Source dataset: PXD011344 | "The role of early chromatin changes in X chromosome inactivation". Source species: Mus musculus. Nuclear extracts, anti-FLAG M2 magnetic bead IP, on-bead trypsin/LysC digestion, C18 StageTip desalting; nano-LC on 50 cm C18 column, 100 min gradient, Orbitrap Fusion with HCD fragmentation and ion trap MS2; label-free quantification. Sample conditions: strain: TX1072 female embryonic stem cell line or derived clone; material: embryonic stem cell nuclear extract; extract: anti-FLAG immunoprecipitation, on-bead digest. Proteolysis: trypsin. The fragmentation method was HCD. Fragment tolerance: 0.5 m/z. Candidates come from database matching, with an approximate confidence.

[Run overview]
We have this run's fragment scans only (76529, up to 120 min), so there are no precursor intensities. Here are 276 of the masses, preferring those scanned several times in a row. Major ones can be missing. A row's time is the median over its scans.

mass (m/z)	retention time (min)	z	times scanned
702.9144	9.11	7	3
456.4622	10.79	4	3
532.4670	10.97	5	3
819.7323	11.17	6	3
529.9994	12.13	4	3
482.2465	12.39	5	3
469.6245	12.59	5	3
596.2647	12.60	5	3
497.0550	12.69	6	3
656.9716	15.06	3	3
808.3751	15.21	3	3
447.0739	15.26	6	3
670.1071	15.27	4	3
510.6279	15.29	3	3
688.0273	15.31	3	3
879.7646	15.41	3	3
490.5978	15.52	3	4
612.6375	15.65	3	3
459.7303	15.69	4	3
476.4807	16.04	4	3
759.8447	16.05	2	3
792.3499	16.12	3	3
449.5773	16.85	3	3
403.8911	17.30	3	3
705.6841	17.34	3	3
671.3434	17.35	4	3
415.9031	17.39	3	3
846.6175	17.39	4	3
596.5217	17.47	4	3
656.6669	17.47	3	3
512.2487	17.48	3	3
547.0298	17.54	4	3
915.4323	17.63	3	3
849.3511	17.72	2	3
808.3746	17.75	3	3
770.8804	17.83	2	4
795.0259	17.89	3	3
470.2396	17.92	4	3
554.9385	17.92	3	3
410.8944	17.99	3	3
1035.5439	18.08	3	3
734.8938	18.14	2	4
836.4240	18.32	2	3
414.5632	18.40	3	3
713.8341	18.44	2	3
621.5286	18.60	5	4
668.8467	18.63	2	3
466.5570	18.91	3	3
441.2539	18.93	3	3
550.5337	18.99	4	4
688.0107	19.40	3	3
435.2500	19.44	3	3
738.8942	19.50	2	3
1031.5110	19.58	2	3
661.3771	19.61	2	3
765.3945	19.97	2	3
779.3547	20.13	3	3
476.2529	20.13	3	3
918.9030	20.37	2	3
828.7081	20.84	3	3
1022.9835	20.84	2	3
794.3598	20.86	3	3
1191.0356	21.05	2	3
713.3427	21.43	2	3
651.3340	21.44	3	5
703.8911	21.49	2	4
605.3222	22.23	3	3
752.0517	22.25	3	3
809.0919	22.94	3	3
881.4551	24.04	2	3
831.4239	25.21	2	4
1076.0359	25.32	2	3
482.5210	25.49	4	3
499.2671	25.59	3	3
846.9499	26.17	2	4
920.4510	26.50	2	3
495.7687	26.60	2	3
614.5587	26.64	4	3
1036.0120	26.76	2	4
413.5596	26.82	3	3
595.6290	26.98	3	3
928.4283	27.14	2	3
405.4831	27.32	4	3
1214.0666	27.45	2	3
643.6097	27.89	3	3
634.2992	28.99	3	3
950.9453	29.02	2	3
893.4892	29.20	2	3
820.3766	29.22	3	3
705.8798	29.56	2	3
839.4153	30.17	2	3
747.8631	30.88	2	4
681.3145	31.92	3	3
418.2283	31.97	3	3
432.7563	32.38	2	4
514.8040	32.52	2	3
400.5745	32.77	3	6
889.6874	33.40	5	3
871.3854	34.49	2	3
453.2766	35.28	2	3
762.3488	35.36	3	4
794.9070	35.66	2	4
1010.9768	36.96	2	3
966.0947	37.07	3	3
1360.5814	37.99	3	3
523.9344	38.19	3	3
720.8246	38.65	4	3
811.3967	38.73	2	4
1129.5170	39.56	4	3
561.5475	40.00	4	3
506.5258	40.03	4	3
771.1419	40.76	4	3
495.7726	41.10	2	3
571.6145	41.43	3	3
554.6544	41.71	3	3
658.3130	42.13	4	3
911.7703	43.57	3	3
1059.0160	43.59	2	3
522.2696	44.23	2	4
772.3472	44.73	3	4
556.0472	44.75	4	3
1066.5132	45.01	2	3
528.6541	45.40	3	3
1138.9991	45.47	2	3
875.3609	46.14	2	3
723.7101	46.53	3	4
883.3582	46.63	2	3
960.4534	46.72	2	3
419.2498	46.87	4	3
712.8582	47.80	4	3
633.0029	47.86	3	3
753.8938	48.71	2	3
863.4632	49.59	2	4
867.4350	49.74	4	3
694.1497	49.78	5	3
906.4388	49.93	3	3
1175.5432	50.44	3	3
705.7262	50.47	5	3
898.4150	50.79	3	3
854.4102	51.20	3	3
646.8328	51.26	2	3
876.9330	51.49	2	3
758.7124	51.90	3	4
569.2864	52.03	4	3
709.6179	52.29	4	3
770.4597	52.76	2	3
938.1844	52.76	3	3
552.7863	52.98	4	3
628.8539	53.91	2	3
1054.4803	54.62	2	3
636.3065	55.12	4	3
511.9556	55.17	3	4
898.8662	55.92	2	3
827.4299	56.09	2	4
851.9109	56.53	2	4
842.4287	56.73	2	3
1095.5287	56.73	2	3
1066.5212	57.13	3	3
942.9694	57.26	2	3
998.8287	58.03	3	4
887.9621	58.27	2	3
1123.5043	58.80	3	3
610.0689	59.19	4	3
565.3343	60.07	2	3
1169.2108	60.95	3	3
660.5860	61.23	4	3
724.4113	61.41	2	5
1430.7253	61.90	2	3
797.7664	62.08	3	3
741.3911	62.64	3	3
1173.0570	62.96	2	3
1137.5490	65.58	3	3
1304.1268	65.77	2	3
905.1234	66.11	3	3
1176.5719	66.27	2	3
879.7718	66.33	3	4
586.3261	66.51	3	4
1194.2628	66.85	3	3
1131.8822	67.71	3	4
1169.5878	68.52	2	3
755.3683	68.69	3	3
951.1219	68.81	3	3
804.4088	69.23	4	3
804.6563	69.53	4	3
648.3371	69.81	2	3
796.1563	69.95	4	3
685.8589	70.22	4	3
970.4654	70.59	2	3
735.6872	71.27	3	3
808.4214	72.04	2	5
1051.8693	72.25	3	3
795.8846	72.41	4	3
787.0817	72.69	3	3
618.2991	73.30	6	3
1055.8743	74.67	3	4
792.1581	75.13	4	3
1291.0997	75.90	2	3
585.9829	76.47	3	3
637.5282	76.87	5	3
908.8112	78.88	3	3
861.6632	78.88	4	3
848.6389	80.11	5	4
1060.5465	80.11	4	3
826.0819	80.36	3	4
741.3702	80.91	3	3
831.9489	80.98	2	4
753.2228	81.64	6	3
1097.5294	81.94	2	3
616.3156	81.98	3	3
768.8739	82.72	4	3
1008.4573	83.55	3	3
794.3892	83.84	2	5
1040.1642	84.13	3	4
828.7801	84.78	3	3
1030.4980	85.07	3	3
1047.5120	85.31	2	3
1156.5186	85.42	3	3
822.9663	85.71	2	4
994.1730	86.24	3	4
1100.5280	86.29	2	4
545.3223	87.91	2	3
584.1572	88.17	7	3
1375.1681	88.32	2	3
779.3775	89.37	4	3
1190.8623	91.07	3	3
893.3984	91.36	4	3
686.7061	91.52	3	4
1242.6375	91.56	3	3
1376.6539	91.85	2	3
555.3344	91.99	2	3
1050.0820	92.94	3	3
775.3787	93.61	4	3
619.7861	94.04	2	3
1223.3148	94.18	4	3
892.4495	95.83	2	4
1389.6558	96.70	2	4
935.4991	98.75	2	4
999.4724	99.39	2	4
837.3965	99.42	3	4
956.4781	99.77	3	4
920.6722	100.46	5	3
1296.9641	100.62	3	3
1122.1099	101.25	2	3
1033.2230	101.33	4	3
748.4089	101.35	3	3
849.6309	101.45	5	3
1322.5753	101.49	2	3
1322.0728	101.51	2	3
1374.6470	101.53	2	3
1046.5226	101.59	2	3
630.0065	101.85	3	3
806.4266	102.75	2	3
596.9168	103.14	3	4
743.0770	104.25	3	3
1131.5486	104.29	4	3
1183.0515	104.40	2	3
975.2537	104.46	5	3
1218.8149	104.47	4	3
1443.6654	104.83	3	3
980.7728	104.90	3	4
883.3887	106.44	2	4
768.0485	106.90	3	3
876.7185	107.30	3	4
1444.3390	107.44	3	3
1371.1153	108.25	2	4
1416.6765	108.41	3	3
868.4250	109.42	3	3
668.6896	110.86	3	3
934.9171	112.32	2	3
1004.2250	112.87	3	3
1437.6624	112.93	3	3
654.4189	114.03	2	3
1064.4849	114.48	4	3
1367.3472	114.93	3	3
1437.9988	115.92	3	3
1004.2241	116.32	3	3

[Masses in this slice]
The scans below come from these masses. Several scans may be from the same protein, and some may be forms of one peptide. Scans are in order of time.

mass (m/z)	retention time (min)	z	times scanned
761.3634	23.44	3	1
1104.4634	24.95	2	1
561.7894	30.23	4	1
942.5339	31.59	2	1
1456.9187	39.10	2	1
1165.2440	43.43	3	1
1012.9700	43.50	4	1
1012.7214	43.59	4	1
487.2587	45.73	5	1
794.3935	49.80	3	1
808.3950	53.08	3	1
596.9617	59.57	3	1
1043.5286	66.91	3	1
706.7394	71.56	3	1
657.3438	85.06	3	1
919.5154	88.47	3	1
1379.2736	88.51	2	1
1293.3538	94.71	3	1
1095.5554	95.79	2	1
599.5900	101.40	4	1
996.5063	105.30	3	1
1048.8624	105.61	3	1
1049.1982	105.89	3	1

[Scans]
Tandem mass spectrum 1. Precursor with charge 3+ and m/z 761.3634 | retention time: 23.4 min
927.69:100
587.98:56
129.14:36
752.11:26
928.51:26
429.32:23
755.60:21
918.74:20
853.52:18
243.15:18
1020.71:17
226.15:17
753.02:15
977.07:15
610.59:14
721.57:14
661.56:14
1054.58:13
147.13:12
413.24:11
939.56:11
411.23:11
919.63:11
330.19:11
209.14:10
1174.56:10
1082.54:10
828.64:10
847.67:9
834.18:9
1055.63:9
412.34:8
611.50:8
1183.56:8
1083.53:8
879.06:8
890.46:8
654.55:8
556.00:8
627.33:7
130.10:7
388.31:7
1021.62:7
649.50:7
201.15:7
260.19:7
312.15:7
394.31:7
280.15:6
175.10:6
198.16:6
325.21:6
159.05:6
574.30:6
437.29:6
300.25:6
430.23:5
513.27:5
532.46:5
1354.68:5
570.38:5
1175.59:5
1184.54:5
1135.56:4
Suggested sequence: NKSVPTVDSGNEDDDSSFKIK
Probability correct: 99%
Runners-up: none
What each peak is: 129.14 y1-H2O; 147.13 y1; 226.15 b2-NH3; 243.15 b2; 260.19 y2; 330.19 b3; 388.31 y3; 411.23 b4-H2O; 429.32 b4; 430.23 b4 isotope; 627.33 b6; 649.50 y11++; 721.57 y13++; 755.60 prec-H2O+++; 828.64 y15++; 879.06 y16++; 927.69 y17++; 939.56 y8; 977.07 y18++; 1020.71 y19++; 1054.58 y9; 1055.63 y9 isotope; 1082.54 b11-NH3; 1083.53 b11-NH3 isotope; 1183.56 y10; 1184.54 y10 isotope; 1354.68 y12

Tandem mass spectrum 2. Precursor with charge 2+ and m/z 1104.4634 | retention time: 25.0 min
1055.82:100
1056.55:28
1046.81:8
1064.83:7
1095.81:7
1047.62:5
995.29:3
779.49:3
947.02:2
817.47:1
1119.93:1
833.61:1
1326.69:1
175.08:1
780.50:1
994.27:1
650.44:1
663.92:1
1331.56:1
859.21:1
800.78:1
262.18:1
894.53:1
Suggested sequence: SRVNSSGES(+79.97)GGESDEFLQSR
Probability correct: 40%
Runners-up: SRVNSSGESGGES(+79.97)DEFLQSR, probability 30%; S(+79.97)RVNSSGESGGESDEFLQSR, probability 5%; SRVNS(+79.97)SGESGGESDEFLQSR, probability 5%
What each peak is under the best match: 262.18 y2; 650.44 y5; 779.49 y6; 780.50 y6 isotope; 817.47 b8; 894.53 y7; 1055.82 prec-H3PO4++; 1095.81 prec-H2O++; 1331.56 b14-H3PO4

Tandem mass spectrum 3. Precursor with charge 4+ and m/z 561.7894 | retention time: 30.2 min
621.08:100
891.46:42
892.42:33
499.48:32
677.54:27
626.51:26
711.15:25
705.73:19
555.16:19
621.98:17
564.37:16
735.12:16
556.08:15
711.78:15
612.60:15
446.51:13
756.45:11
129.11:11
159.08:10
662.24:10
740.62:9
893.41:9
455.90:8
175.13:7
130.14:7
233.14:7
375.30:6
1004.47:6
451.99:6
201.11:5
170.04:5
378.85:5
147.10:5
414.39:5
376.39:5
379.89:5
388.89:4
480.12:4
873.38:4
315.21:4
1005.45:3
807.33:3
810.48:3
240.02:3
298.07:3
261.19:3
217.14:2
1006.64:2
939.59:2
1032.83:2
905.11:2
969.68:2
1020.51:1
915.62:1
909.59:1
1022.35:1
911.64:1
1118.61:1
Suggested sequence: LFREETDINESIRHEVTR
Probability correct: 99%
Runners-up: none
What each peak is: 175.13 y1; 233.14 a2; 261.19 b2; 375.30 y3; 388.89 b6++; 414.39 y10+++; 446.51 b7++; 451.99 y11+++; 455.90 y7++; 499.48 y8++; 621.08 y10++; 662.24 y16+++; 677.54 y11++; 711.15 y17+++; 735.12 y12++; 873.38 b7-H2O; 891.46 b7; 1004.47 b8; 1005.45 b8 isotope; 1118.61 b9

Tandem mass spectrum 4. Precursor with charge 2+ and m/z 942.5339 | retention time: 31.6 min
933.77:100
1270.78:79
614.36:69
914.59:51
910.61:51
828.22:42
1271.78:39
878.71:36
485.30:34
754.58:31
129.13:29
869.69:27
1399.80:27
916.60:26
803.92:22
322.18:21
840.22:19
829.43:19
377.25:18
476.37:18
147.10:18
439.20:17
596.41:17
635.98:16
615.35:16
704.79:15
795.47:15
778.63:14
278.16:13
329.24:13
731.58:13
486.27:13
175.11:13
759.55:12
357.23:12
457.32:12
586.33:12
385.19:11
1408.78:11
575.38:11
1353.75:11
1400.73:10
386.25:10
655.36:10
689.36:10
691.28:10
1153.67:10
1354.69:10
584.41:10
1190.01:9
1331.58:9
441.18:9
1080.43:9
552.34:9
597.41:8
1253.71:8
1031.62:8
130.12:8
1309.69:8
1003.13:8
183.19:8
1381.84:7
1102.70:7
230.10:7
Suggested sequence: KTVGVEPAADGKGVVVVMK
Probability correct: 99%
Runners-up: none
What each peak is: 129.13 y1-H2O; 147.10 y1; 230.10 b2; 278.16 y2; 329.24 b3; 377.25 y3; 386.25 b4; 457.32 a5; 476.37 y4; 485.30 b5; 486.27 b5 isotope; 575.38 y5; 586.33 a6; 596.41 b6-H2O; 614.36 b6; 615.35 b6 isotope; 635.98 y13++; 655.36 b14++; 731.58 y7; 754.58 b16++; 778.63 y16++; 828.22 y17++; 869.69 b18++ or y18-H2O++; 878.71 y18++; 916.60 y9; 933.77 prec-H2O++; 1031.62 y10; 1102.70 y11; 1153.67 b12; 1253.71 y13-NH3; 1270.78 y13; 1271.78 y13 isotope; 1309.69 b14; 1381.84 y14-H2O; 1399.80 y14; 1400.73 y14 isotope; 1408.78 b15

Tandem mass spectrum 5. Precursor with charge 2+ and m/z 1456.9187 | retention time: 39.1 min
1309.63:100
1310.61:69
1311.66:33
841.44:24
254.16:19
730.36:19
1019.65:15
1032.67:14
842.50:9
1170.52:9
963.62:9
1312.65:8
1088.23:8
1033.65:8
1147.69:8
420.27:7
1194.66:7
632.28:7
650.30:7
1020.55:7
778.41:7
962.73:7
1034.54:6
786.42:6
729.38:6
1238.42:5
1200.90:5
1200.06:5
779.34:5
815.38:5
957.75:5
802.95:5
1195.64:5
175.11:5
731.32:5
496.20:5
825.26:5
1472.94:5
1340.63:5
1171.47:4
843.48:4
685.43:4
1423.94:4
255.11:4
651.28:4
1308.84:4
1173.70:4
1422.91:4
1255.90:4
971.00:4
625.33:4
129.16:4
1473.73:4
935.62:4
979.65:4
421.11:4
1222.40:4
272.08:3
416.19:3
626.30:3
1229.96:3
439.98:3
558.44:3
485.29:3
Suggested sequence: KPIHLILIHLAFTNILILLTKGFRK
Probability correct: 30%
Runners-up: none
What each peak is: 129.16 y1-H2O; 685.43 b6-NH3; 815.38 b7; 962.73 y8; 1032.67 b18++

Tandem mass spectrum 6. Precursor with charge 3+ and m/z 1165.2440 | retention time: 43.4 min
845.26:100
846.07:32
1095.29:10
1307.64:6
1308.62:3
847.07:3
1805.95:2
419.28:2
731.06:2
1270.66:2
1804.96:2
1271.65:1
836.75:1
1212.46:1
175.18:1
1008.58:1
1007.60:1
Suggested sequence: VTSVGEDWAILVWEPPKYDGGQPVTGYLMER with an M+1 precursor
Probability correct: 30%
Runners-up: none
What each peak is: 175.18 y1; 1270.66 b12; 1271.65 b12 isotope; 1307.64 y12; 1308.62 y12 isotope

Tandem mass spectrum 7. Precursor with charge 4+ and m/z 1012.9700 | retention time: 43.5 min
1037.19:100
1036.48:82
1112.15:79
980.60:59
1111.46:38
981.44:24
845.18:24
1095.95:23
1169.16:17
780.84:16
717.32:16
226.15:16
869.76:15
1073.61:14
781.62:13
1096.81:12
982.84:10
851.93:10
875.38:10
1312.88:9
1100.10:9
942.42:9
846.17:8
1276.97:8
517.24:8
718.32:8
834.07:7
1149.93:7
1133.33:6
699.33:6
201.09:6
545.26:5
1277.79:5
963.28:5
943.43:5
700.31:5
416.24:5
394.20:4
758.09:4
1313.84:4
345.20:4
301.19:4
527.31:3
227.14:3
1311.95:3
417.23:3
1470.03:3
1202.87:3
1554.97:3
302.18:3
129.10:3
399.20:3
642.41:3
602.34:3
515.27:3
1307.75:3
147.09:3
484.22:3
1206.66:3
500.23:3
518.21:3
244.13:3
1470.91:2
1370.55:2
Suggested sequence: AETDQGDPQPAPCDAPAGHPEPEPPARAPTASADSELNLK with an M+1 precursor
Probability correct: 35%
Runners-up: AETDQGDPQPAPCDAPAGHPEPEPPARAPTASADSELN(+0.98)LK, probability 25%
What each peak is under the best match: 129.10 y1-H2O; 147.09 y1; 201.09 b2; 244.13 y4++; 399.20 b4-H2O; 517.24 a5; 527.31 b5-H2O; 545.26 b5; 602.34 b6; 699.33 b7-H2O; 717.32 b7; 718.32 b7 isotope; 851.93 y25+++; 875.38 y26+++; 942.42 b9; 943.43 b9 isotope; 980.60 y29+++; 982.84 y19++; 1036.48 y31+++; 1095.95 y21++; 1111.46 y33+++; 1276.97 y25++; 1470.03 y29++

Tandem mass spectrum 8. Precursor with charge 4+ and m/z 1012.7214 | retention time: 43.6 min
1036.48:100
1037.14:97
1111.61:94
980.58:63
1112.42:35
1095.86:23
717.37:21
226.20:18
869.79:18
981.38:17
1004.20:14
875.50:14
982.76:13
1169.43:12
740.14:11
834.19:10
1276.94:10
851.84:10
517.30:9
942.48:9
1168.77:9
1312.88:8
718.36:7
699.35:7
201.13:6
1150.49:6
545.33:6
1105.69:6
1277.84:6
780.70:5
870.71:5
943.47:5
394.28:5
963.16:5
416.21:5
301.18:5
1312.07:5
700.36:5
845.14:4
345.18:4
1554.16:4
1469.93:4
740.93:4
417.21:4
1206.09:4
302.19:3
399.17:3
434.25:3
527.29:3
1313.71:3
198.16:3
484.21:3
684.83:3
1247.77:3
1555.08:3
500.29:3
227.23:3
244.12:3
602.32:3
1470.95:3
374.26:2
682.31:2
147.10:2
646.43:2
Suggested sequence: AETDQGDPQPAPCDAPAGHPEPEPPARAPTASADSELNLK
Probability correct: 90%
Runners-up: none
What each peak is: 147.10 y1; 201.13 b2; 374.26 y3; 399.17 b4-H2O; 517.30 a5; 527.29 b5-H2O; 545.33 b5; 602.32 b6; 699.35 b7-H2O; 717.37 b7; 718.36 b7 isotope; 851.84 y25+++; 869.79 y17++ or y26-NH3+++; 875.50 y26+++; 942.48 b9; 943.47 b9 isotope; 980.58 y29+++; 982.76 y19++; 1004.20 y30+++; 1036.48 y31+++; 1095.86 y21++; 1111.61 y33+++; 1168.77 y35+++; 1276.94 y25++; 1469.93 y29++; 1554.16 y31++

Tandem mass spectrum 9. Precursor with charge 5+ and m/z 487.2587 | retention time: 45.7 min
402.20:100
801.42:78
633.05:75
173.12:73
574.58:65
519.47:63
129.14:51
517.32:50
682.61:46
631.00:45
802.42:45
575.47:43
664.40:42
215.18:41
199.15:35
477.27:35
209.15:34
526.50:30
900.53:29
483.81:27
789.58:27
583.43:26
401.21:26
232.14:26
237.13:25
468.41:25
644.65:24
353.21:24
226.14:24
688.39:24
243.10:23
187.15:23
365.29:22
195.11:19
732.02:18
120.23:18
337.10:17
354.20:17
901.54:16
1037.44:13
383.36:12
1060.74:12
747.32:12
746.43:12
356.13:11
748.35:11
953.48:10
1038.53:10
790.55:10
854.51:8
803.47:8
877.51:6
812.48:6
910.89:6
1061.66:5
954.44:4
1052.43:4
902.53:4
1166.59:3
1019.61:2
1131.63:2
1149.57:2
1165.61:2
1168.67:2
Suggested sequence: QEILENKDVVVQHVHFDGLGR
Probability correct: 99%
Runners-up: none
What each peak is: 120.23 immonium F; 173.12 y3++; 232.14 y2; 353.21 b3-H2O; 401.21 y7++; 402.20 y4; 483.81 prec-H2O^5; 517.32 y5; 519.47 y9++; 583.43 y10++; 633.05 y11++; 664.40 y6; 682.61 y12++; 688.39 y18+++; 732.02 y13++; 789.58 y14++; 801.42 y7; 802.42 y7 isotope; 900.53 y8; 901.54 y8 isotope; 910.89 y16++; 953.48 b8-NH3; 954.44 b8-NH3 isotope; 1019.61 y9-H2O; 1037.44 y9; 1038.53 y9 isotope; 1165.61 y10; 1168.67 b10

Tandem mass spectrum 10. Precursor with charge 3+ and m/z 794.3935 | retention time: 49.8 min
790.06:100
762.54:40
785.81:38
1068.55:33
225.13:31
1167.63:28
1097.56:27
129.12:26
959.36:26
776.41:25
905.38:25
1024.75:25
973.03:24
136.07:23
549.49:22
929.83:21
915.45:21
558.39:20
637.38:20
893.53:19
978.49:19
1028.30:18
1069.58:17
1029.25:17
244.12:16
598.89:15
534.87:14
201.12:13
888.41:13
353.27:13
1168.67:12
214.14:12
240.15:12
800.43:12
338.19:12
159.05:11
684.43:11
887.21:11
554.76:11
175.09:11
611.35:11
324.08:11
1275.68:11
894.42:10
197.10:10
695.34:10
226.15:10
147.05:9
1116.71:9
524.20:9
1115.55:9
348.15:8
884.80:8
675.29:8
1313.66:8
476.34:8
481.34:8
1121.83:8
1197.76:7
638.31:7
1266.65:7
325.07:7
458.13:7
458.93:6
Suggested sequence: SHLDAIYDVTVVYEGNEKGSGK
Probability correct: 99%
Runners-up: none
What each peak is: 129.12 y1-H2O; 136.07 immonium Y; 147.05 y1; 197.10 a2; 225.13 b2; 338.19 b3; 348.15 y4; 476.34 y5; 524.20 b5; 534.87 y10++; 558.39 b10++; 598.89 b11-H2O++; 637.38 b6; 638.31 b6 isotope; 675.29 y13-H2O++; 684.43 y13++; 776.41 y8; 800.43 b7; 888.41 y9-NH3; 905.38 y9; 915.45 b8; 929.83 y17++; 1068.55 y10; 1069.58 y10 isotope; 1097.56 b10-H2O; 1115.55 b10; 1167.63 y11; 1168.67 y11 isotope; 1266.65 y12; 1313.66 b12

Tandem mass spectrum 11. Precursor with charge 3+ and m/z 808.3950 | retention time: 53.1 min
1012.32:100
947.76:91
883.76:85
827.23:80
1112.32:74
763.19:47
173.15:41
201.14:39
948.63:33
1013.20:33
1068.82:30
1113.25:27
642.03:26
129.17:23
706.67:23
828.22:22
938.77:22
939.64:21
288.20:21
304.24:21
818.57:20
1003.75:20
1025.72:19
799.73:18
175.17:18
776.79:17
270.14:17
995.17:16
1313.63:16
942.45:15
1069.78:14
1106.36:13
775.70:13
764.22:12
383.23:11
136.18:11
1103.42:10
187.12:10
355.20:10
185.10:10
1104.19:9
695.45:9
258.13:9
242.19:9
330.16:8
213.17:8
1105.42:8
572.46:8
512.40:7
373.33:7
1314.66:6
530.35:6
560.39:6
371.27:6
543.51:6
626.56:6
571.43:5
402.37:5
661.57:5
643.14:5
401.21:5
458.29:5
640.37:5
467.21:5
Suggested sequence: AESLEQLQLEYTSVREENER
Probability correct: 99%
Runners-up: none
What each peak is: 136.18 immonium Y; 173.15 a2; 175.17 y1; 201.14 b2; 270.14 b3-H2O; 288.20 b3; 304.24 y2; 373.33 a4; 383.23 b4-H2O; 512.40 b5-H2O; 560.39 y9++; 571.43 b10++; 640.37 b6-H2O; 642.03 y10++; 706.67 y11++; 763.19 y12++; 827.23 y13++; 883.76 y14++; 947.76 y15++; 1003.75 b17++; 1012.32 y16++; 1068.82 y17++; 1112.32 y18++

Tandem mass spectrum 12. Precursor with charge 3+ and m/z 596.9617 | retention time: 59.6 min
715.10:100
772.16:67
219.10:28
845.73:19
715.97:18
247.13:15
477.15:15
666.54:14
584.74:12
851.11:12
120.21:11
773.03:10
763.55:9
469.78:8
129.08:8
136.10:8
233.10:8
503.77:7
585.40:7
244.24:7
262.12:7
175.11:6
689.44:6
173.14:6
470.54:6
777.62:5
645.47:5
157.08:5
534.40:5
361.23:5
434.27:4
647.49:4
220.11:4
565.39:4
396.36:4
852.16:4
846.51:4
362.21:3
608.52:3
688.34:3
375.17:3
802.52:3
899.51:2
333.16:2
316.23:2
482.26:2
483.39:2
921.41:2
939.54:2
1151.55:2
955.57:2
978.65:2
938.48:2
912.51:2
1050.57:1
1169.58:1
Suggested sequence: VFNPYTEFPEFSRR
Probability correct: 99%
Runners-up: none
What each peak is: 120.21 immonium F; 136.10 immonium Y; 157.08 y1-H2O; 175.11 y1; 219.10 a2; 247.13 b2; 333.16 a3; 361.23 b3; 396.36 y6++; 469.78 y7++; 477.15 y11+++; 534.40 y8++; 565.39 y4; 584.74 y9++; 666.54 y10++; 715.10 y11++; 772.16 y12++; 845.73 y13++; 851.11 b7; 852.16 b7 isotope; 938.48 y7

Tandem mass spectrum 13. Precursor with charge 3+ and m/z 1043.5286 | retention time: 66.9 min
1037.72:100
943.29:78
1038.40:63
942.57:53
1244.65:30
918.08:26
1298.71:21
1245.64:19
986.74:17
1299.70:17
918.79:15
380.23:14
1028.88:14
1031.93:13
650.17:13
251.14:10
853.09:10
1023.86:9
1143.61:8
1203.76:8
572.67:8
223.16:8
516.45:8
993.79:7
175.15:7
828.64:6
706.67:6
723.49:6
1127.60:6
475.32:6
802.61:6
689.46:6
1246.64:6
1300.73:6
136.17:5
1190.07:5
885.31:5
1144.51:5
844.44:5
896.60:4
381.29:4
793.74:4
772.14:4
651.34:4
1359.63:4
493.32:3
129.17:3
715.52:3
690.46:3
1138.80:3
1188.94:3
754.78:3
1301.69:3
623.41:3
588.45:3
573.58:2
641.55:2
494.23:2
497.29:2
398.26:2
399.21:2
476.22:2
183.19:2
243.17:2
Suggested sequence: NFDRENVRIPGMLIIDTPGHESFSNLR with an M+1 precursor
Probability correct: 85%
Runners-up: none
What each peak is: 175.15 y1; 572.67 y10++ or b9++; 650.17 b11++; 715.52 b12++; 723.49 y6; 772.14 b13++; 793.74 y14++; 828.64 b14++; 918.08 y24+++; 942.57 b16++; 1138.80 b20++; 1143.61 y10; 1244.65 y11; 1245.64 y11 isotope; 1298.71 b11; 1299.70 b11 isotope; 1359.63 y12

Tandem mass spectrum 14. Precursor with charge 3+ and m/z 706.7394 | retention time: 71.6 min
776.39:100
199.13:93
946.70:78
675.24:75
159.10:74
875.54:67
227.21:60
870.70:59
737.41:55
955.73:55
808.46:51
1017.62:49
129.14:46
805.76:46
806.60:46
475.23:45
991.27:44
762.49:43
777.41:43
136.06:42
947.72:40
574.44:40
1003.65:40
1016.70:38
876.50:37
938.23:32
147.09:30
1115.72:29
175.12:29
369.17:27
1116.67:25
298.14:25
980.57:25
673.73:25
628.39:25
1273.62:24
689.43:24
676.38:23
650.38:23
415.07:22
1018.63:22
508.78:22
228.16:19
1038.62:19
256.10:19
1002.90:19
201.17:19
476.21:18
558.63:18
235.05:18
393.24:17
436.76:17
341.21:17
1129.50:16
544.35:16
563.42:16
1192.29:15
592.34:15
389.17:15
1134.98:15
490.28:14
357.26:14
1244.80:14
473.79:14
Suggested sequence: ILAAILHLGNVQVTTVGNER
Probability correct: 99%
Runners-up: none
What each peak is: 175.12 y1; 199.13 a2; 227.21 b2; 369.17 b4; 475.23 y4; 476.21 y4 isotope; 508.78 b10++ or y14+++; 558.63 b11++; 574.44 y5; 628.39 y12-H2O++; 675.24 y6; 676.38 y6 isotope; 762.49 y14++; 776.39 y7; 777.41 y7 isotope; 875.54 y8; 876.50 y8 isotope; 946.70 y18++; 1003.65 y9; 1016.70 b10; 1115.72 b11; 1116.67 b11 isotope; 1273.62 y12

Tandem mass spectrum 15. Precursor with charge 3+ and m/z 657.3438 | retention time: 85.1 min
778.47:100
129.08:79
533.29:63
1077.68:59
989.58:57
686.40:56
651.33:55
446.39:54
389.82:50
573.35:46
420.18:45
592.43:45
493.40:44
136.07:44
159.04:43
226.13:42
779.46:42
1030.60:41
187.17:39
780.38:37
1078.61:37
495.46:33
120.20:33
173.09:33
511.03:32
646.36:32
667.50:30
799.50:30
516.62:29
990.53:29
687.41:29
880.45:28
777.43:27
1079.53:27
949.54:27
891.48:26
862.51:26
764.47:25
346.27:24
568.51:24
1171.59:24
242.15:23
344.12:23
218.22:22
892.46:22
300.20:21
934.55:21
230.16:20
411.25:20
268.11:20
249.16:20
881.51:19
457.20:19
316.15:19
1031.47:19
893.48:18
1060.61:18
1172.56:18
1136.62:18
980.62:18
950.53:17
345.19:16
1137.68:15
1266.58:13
Suggested sequence: TKDDIIIC(+47.98)EIGEVFKAK
Probability correct: 90%
Runners-up: none
What each peak is: 120.20 immonium F; 129.08 y1-H2O; 173.09 b3++; 218.22 y2; 230.16 b2; 346.27 y3; 389.82 y7++; 446.39 y8++; 493.40 y4; 511.03 y9++; 573.35 b5; 592.43 y5; 651.33 prec-H2O+++; 686.40 b6; 687.41 b6 isotope; 778.47 y7; 779.46 y7 isotope; 799.50 b7; 891.48 y8; 1171.59 y10; 1172.56 y10 isotope

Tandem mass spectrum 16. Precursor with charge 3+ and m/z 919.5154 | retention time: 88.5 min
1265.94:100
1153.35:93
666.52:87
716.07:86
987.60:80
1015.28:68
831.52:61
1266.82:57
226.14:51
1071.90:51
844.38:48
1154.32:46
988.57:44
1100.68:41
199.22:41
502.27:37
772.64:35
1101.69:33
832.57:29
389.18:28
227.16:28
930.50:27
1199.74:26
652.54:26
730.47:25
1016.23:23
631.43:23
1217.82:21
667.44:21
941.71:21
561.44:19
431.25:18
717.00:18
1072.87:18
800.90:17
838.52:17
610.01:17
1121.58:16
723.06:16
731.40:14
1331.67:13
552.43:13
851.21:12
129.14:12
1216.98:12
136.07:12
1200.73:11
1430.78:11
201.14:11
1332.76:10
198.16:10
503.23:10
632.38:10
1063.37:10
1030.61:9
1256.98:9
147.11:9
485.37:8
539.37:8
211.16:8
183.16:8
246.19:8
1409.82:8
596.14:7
Suggested sequence: ILPQYIFNSRDPIVIGVTVEAGQVK
Probability correct: 99%
Runners-up: none
What each peak is: 129.14 y1-H2O; 136.07 immonium Y; 147.11 y1; 199.22 a2; 246.19 y2; 431.25 y4; 485.37 y5-NH3 or y10-H2O++; 502.27 y5; 503.23 y5 isotope; 631.43 y6; 632.38 y6 isotope; 723.06 b12++; 730.47 y7; 731.40 y7 isotope; 831.52 y8; 832.57 y8 isotope; 844.38 y23+++; 930.50 y9; 941.71 y18++; 987.60 y10; 988.57 y10 isotope; 1015.28 y19++; 1071.90 y20++; 1100.68 y11; 1101.69 y11 isotope; 1153.35 y21++; 1199.74 y12; 1200.73 y12 isotope; 1265.94 y23++; 1409.82 y14

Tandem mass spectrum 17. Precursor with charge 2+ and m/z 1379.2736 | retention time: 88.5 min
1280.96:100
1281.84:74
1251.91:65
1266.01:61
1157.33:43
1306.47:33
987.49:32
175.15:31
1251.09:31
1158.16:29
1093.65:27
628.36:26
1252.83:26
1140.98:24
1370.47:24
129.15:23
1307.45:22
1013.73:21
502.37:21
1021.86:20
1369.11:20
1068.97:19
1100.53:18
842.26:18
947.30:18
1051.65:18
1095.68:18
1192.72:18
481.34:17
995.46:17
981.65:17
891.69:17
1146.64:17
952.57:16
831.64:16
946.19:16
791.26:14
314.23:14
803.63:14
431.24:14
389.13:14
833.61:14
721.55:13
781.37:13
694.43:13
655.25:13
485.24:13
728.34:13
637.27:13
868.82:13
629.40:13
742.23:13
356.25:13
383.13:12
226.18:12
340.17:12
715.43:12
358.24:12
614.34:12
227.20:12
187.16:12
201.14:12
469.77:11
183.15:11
Suggested sequence: ILPQYIFNSRDPIVIGVTVEAGQVK with an M+1 precursor
Probability correct: 90%
Runners-up: none
What each peak is: 129.15 y1-H2O; 356.25 y3-H2O; 431.24 y4; 485.24 y5-NH3; 502.37 y5; 614.34 y6-NH3; 728.34 b6; 831.64 y8; 987.49 y10; 1100.53 y11; 1266.01 y23++

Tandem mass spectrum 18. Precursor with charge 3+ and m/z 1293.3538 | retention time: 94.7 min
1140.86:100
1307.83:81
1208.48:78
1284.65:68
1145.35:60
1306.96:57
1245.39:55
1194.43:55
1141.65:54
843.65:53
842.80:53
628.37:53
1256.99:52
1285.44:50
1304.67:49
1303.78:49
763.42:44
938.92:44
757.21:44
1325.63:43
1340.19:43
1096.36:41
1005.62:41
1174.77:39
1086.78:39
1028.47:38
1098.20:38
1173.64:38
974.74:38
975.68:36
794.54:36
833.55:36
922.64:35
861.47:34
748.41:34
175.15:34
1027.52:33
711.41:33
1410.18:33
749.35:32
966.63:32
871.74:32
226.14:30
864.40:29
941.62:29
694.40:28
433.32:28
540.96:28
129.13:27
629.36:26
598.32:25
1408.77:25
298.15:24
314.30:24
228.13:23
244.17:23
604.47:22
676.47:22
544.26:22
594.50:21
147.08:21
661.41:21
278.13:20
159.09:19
Suggested sequence: VQSETIATAGSEVPKAPAASAVAGPTVDVAQLLSEVQASK
Probability correct: 90%
Runners-up: none
What each peak is: 129.13 y1-H2O; 147.08 y1; 228.13 b2; 298.15 b3-NH3; 433.32 y4; 661.41 y6; 694.40 y13++; 711.41 b7-H2O; 748.41 y7; 794.54 y15++; 861.47 y8; 974.74 y9; 1173.64 y11

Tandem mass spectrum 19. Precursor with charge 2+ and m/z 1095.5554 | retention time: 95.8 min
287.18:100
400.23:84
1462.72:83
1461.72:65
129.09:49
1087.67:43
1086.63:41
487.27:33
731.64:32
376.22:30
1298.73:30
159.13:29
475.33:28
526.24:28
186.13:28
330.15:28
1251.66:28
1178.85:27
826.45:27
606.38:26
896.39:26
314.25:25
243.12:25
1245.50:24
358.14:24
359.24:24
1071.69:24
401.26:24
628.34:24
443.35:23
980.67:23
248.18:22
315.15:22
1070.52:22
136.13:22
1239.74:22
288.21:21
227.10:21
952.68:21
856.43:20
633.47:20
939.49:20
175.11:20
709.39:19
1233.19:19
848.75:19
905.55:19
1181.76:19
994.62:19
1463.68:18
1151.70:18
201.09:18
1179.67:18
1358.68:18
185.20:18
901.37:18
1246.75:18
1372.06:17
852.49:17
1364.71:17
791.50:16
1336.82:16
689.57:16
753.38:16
Suggested sequence: (+42.01)-MLLSGGKPPAQEWFMVQTK
Probability correct: 99%
Runners-up: none
What each peak is: 129.09 y1-H2O; 159.13 immonium W; 248.18 y2; 287.18 b2; 376.22 y3; 400.23 b3; 401.26 b3 isotope; 475.33 y4; 487.27 b4; 526.24 b5-H2O; 606.38 y5; 731.64 y12++; 753.38 y6; 826.45 b8; 852.49 y15++; 905.55 b9-H2O; 939.49 y7; 952.68 y17++; 994.62 b10; 1086.63 prec-H2O++; 1251.66 b12; 1364.71 y11; 1461.72 y12

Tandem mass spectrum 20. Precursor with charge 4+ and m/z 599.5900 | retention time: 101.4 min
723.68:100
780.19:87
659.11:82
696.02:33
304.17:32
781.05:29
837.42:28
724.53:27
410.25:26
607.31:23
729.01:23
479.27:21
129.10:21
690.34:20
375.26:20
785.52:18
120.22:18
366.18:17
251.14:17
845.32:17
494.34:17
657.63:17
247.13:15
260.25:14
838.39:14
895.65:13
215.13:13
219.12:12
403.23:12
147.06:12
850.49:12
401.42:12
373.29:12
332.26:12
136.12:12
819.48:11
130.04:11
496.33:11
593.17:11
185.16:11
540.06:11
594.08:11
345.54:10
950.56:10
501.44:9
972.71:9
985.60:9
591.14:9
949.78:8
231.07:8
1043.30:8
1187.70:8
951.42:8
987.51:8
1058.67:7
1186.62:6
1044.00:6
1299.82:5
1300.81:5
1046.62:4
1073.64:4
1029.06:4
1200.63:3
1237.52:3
Suggested sequence: IHDLQTELEGYRNIIVQLLK
Probability correct: 99%
Runners-up: none
What each peak is: 129.10 y1-H2O; 136.12 immonium Y; 147.06 y1; 251.14 b2; 260.25 y2; 304.17 b5++; 366.18 b3; 373.29 y3; 479.27 b4; 501.44 y4; 607.31 b5; 659.11 y11++; 690.34 b6-H2O; 723.68 y12++; 780.19 y13++; 785.52 b13++; 819.48 b7-H2O; 837.42 b7; 838.39 b7 isotope

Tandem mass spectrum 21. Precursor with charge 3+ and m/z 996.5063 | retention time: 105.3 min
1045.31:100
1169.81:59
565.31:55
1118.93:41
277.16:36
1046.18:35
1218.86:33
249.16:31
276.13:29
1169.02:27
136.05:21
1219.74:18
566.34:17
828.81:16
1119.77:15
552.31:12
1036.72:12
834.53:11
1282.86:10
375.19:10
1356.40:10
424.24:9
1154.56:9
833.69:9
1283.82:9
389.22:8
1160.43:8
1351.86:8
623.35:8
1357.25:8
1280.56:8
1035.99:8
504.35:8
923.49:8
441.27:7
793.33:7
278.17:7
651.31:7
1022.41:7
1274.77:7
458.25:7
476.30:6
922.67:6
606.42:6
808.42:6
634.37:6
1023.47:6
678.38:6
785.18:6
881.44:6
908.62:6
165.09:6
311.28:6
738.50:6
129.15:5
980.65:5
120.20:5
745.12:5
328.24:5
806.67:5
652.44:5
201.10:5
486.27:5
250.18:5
Suggested sequence: YLFQVTFPFTASPHALEMTQIPSSFK
Probability correct: 99%
Runners-up: none
What each peak is: 120.20 immonium F; 129.15 y1-H2O; 136.05 immonium Y; 249.16 a2; 276.13 y2-H2O; 277.16 b2; 424.24 b3; 552.31 b4; 565.31 y5; 566.34 y5 isotope; 634.37 b5-NH3; 651.31 b5; 678.38 y6; 745.12 y13++; 793.33 y14++; 881.44 b7-H2O; 1035.99 y19-H2O++; 1045.31 y19++; 1118.93 y20++; 1160.43 y21-H2O++ or y21-NH3++; 1169.02 y21++; 1218.86 y22++; 1280.56 y11; 1282.86 y23++; 1351.86 y12; 1356.40 y24++

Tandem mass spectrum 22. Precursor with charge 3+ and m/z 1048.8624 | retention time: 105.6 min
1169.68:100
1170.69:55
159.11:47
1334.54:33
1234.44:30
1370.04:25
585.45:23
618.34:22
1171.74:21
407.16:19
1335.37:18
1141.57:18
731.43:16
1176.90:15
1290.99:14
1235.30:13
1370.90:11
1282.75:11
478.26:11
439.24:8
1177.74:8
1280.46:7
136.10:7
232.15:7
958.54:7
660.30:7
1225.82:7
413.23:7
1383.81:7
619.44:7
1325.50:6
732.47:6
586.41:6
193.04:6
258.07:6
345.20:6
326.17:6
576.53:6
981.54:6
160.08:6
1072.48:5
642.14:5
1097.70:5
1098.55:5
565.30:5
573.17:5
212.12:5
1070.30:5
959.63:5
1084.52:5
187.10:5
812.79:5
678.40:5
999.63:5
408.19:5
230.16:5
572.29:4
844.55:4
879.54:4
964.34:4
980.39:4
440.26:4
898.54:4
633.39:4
Suggested sequence: GYWASLDASTQTTHELTIPNNLIGCIIGR
Probability correct: 99%
Runners-up: none
What each peak is: 136.10 immonium Y; 159.11 immonium W; 193.04 a2; 232.15 y2; 345.20 y3; 407.16 b3; 408.19 b3 isotope; 478.26 b4; 565.30 b5; 585.45 y11++; 618.34 y6; 619.44 y6 isotope; 660.30 b6-H2O; 678.40 b6; 731.43 y7; 732.47 y7 isotope; 844.55 y8; 958.54 y9; 959.63 y9 isotope; 1072.48 y10; 1097.70 y20++; 1141.57 y21++; 1169.68 y11; 1170.69 y11 isotope; 1176.90 y22++; 1234.44 y23++; 1282.75 y12; 1290.99 y24++; 1334.54 y25++; 1370.04 y26++; 1383.81 y13

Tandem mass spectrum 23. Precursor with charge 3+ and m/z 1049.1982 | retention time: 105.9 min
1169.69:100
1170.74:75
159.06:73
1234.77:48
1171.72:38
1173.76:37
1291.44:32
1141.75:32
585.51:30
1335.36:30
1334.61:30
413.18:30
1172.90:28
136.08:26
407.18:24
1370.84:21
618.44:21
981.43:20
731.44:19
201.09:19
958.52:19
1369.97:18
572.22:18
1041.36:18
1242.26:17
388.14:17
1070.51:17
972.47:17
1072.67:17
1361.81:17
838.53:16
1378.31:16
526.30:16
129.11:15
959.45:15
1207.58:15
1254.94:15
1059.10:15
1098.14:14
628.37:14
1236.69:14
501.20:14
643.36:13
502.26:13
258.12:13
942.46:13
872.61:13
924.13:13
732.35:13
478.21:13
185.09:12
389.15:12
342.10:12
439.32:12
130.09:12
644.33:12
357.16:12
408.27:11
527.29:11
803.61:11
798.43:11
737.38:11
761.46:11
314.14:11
Against scan 22, this peptide measures about 1.01 Da heavier. Recurring here: that scan's y10, y11, y11++, y20++, y21++, y23++, y24++ and y25++.
Suggested sequence: GYWASLDASTQ(+0.98)TTHELTIPNNLIGCIIGR
Probability correct: 50%
Runners-up: GYWASLDASTQTTHELTIPNNLIGCIIGR with an M+1 precursor, probability 10%; GYWASLDASTQTTHELTIPN(+0.98)NLIGCIIGR, probability 10%; GYWASLDASTQTTHELTIPNN(+0.98)LIGCIIGR, probability 5%
What each peak is under the best match: 136.08 immonium Y; 159.06 immonium W; 407.18 b3; 478.21 b4; 585.51 y11++; 618.44 y6; 731.44 y7; 958.52 y9; 1072.67 y10; 1098.14 y20++; 1141.75 y21++; 1169.69 y11; 1170.74 y11 isotope; 1234.77 y23++; 1291.44 y24++; 1334.61 y25++

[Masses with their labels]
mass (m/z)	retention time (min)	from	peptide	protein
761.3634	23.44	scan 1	NKSVPTVDSGNEDDDSSFKIK	Eif5b
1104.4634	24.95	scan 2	SRVNSSGES(+79.97)GGESDEFLQSR (only a guess)	Eif5b, if the peptide is right
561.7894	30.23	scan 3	LFREETDINESIRHEVTR	Myo5c
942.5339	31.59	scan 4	KTVGVEPAADGKGVVVVMK	Rpl28
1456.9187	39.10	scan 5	KPIHLILIHLAFTNILILLTKGFRK (only a guess)	-
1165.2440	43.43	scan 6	VTSVGEDWAILVWEPPKYDGGQPVTGYLMER with an M+1 precursor (only a guess)	-
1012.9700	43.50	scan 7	AETDQGDPQPAPCDAPAGHPEPEPPARAPTASADSELNLK with an M+1 precursor (only a guess)	Efhd1, if the peptide is right
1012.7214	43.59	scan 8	AETDQGDPQPAPCDAPAGHPEPEPPARAPTASADSELNLK	Efhd1
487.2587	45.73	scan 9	QEILENKDVVVQHVHFDGLGR	Samm50
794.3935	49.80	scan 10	SHLDAIYDVTVVYEGNEKGSGK	Agpat5
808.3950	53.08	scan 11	AESLEQLQLEYTSVREENER	Cdk5rap2
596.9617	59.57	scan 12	VFNPYTEFPEFSRR	Efhd1
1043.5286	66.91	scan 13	NFDRENVRIPGMLIIDTPGHESFSNLR with an M+1 precursor	Eif5b
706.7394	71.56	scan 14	ILAAILHLGNVQVTTVGNER	Myo5c
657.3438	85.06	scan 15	TKDDIIIC(+47.98)EIGEVFKAK	Samm50
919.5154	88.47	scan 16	ILPQYIFNSRDPIVIGVTVEAGQVK	Eif5b
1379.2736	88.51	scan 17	ILPQYIFNSRDPIVIGVTVEAGQVK with an M+1 precursor	Eif5b
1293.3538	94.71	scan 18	VQSETIATAGSEVPKAPAASAVAGPTVDVAQLLSEVQASK	Nynrin
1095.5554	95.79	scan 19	(+42.01)-MLLSGGKPPAQEWFMVQTK	Nynrin
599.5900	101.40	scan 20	IHDLQTELEGYRNIIVQLLK	Cdk5rap2
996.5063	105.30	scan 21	YLFQVTFPFTASPHALEMTQIPSSFK	Myo5c
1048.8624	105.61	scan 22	GYWASLDASTQTTHELTIPNNLIGCIIGR	Pcbp1
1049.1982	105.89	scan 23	GYWASLDASTQ(+0.98)TTHELTIPNNLIGCIIGR (uncertain)	Pcbp1, if the peptide is right

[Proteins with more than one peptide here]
- Scans 1, 13, 16 and 17: 3 peptides of Eukaryotic translation initiation factor 5B (Eif5b, Q05D44). These scans cover residues 207-227, 683-709 and 1092-1116 of its 1216 residues. Scan 2 may belong here too.
- Scans 3, 14 and 21: 3 peptides of Unconventional myosin-Va (Myo5c, E9Q1F5). These scans cover residues 326-345, 1186-1203 and 1710-1735 of its 1742 residues.
- Scans 8 and 12: 2 peptides of EF-hand domain-containing protein D1 (Efhd1, Q9D4J1). These scans cover residues 20-59 and 78-91 of its 240 residues. Scan 7 may belong here too.
- Scans 9 and 15: 2 peptides of Sorting and assembly machinery component 50 homolog (Samm50, Q8BGH2). These scans cover residues 37-74 of its 469 residues.
- Scans 11 and 20: 2 peptides of CDK5 regulatory subunit-associated protein 2 (Cdk5rap2, Q8K389). These scans cover residues 1121-1140 and 1495-1514 of its 1822 residues.
- Scans 18 and 19: 2 peptides of Protein NYNRIN (Nynrin, Q5DTZ0). These scans cover residues 1-19 and 618-657 of its 1840 residues.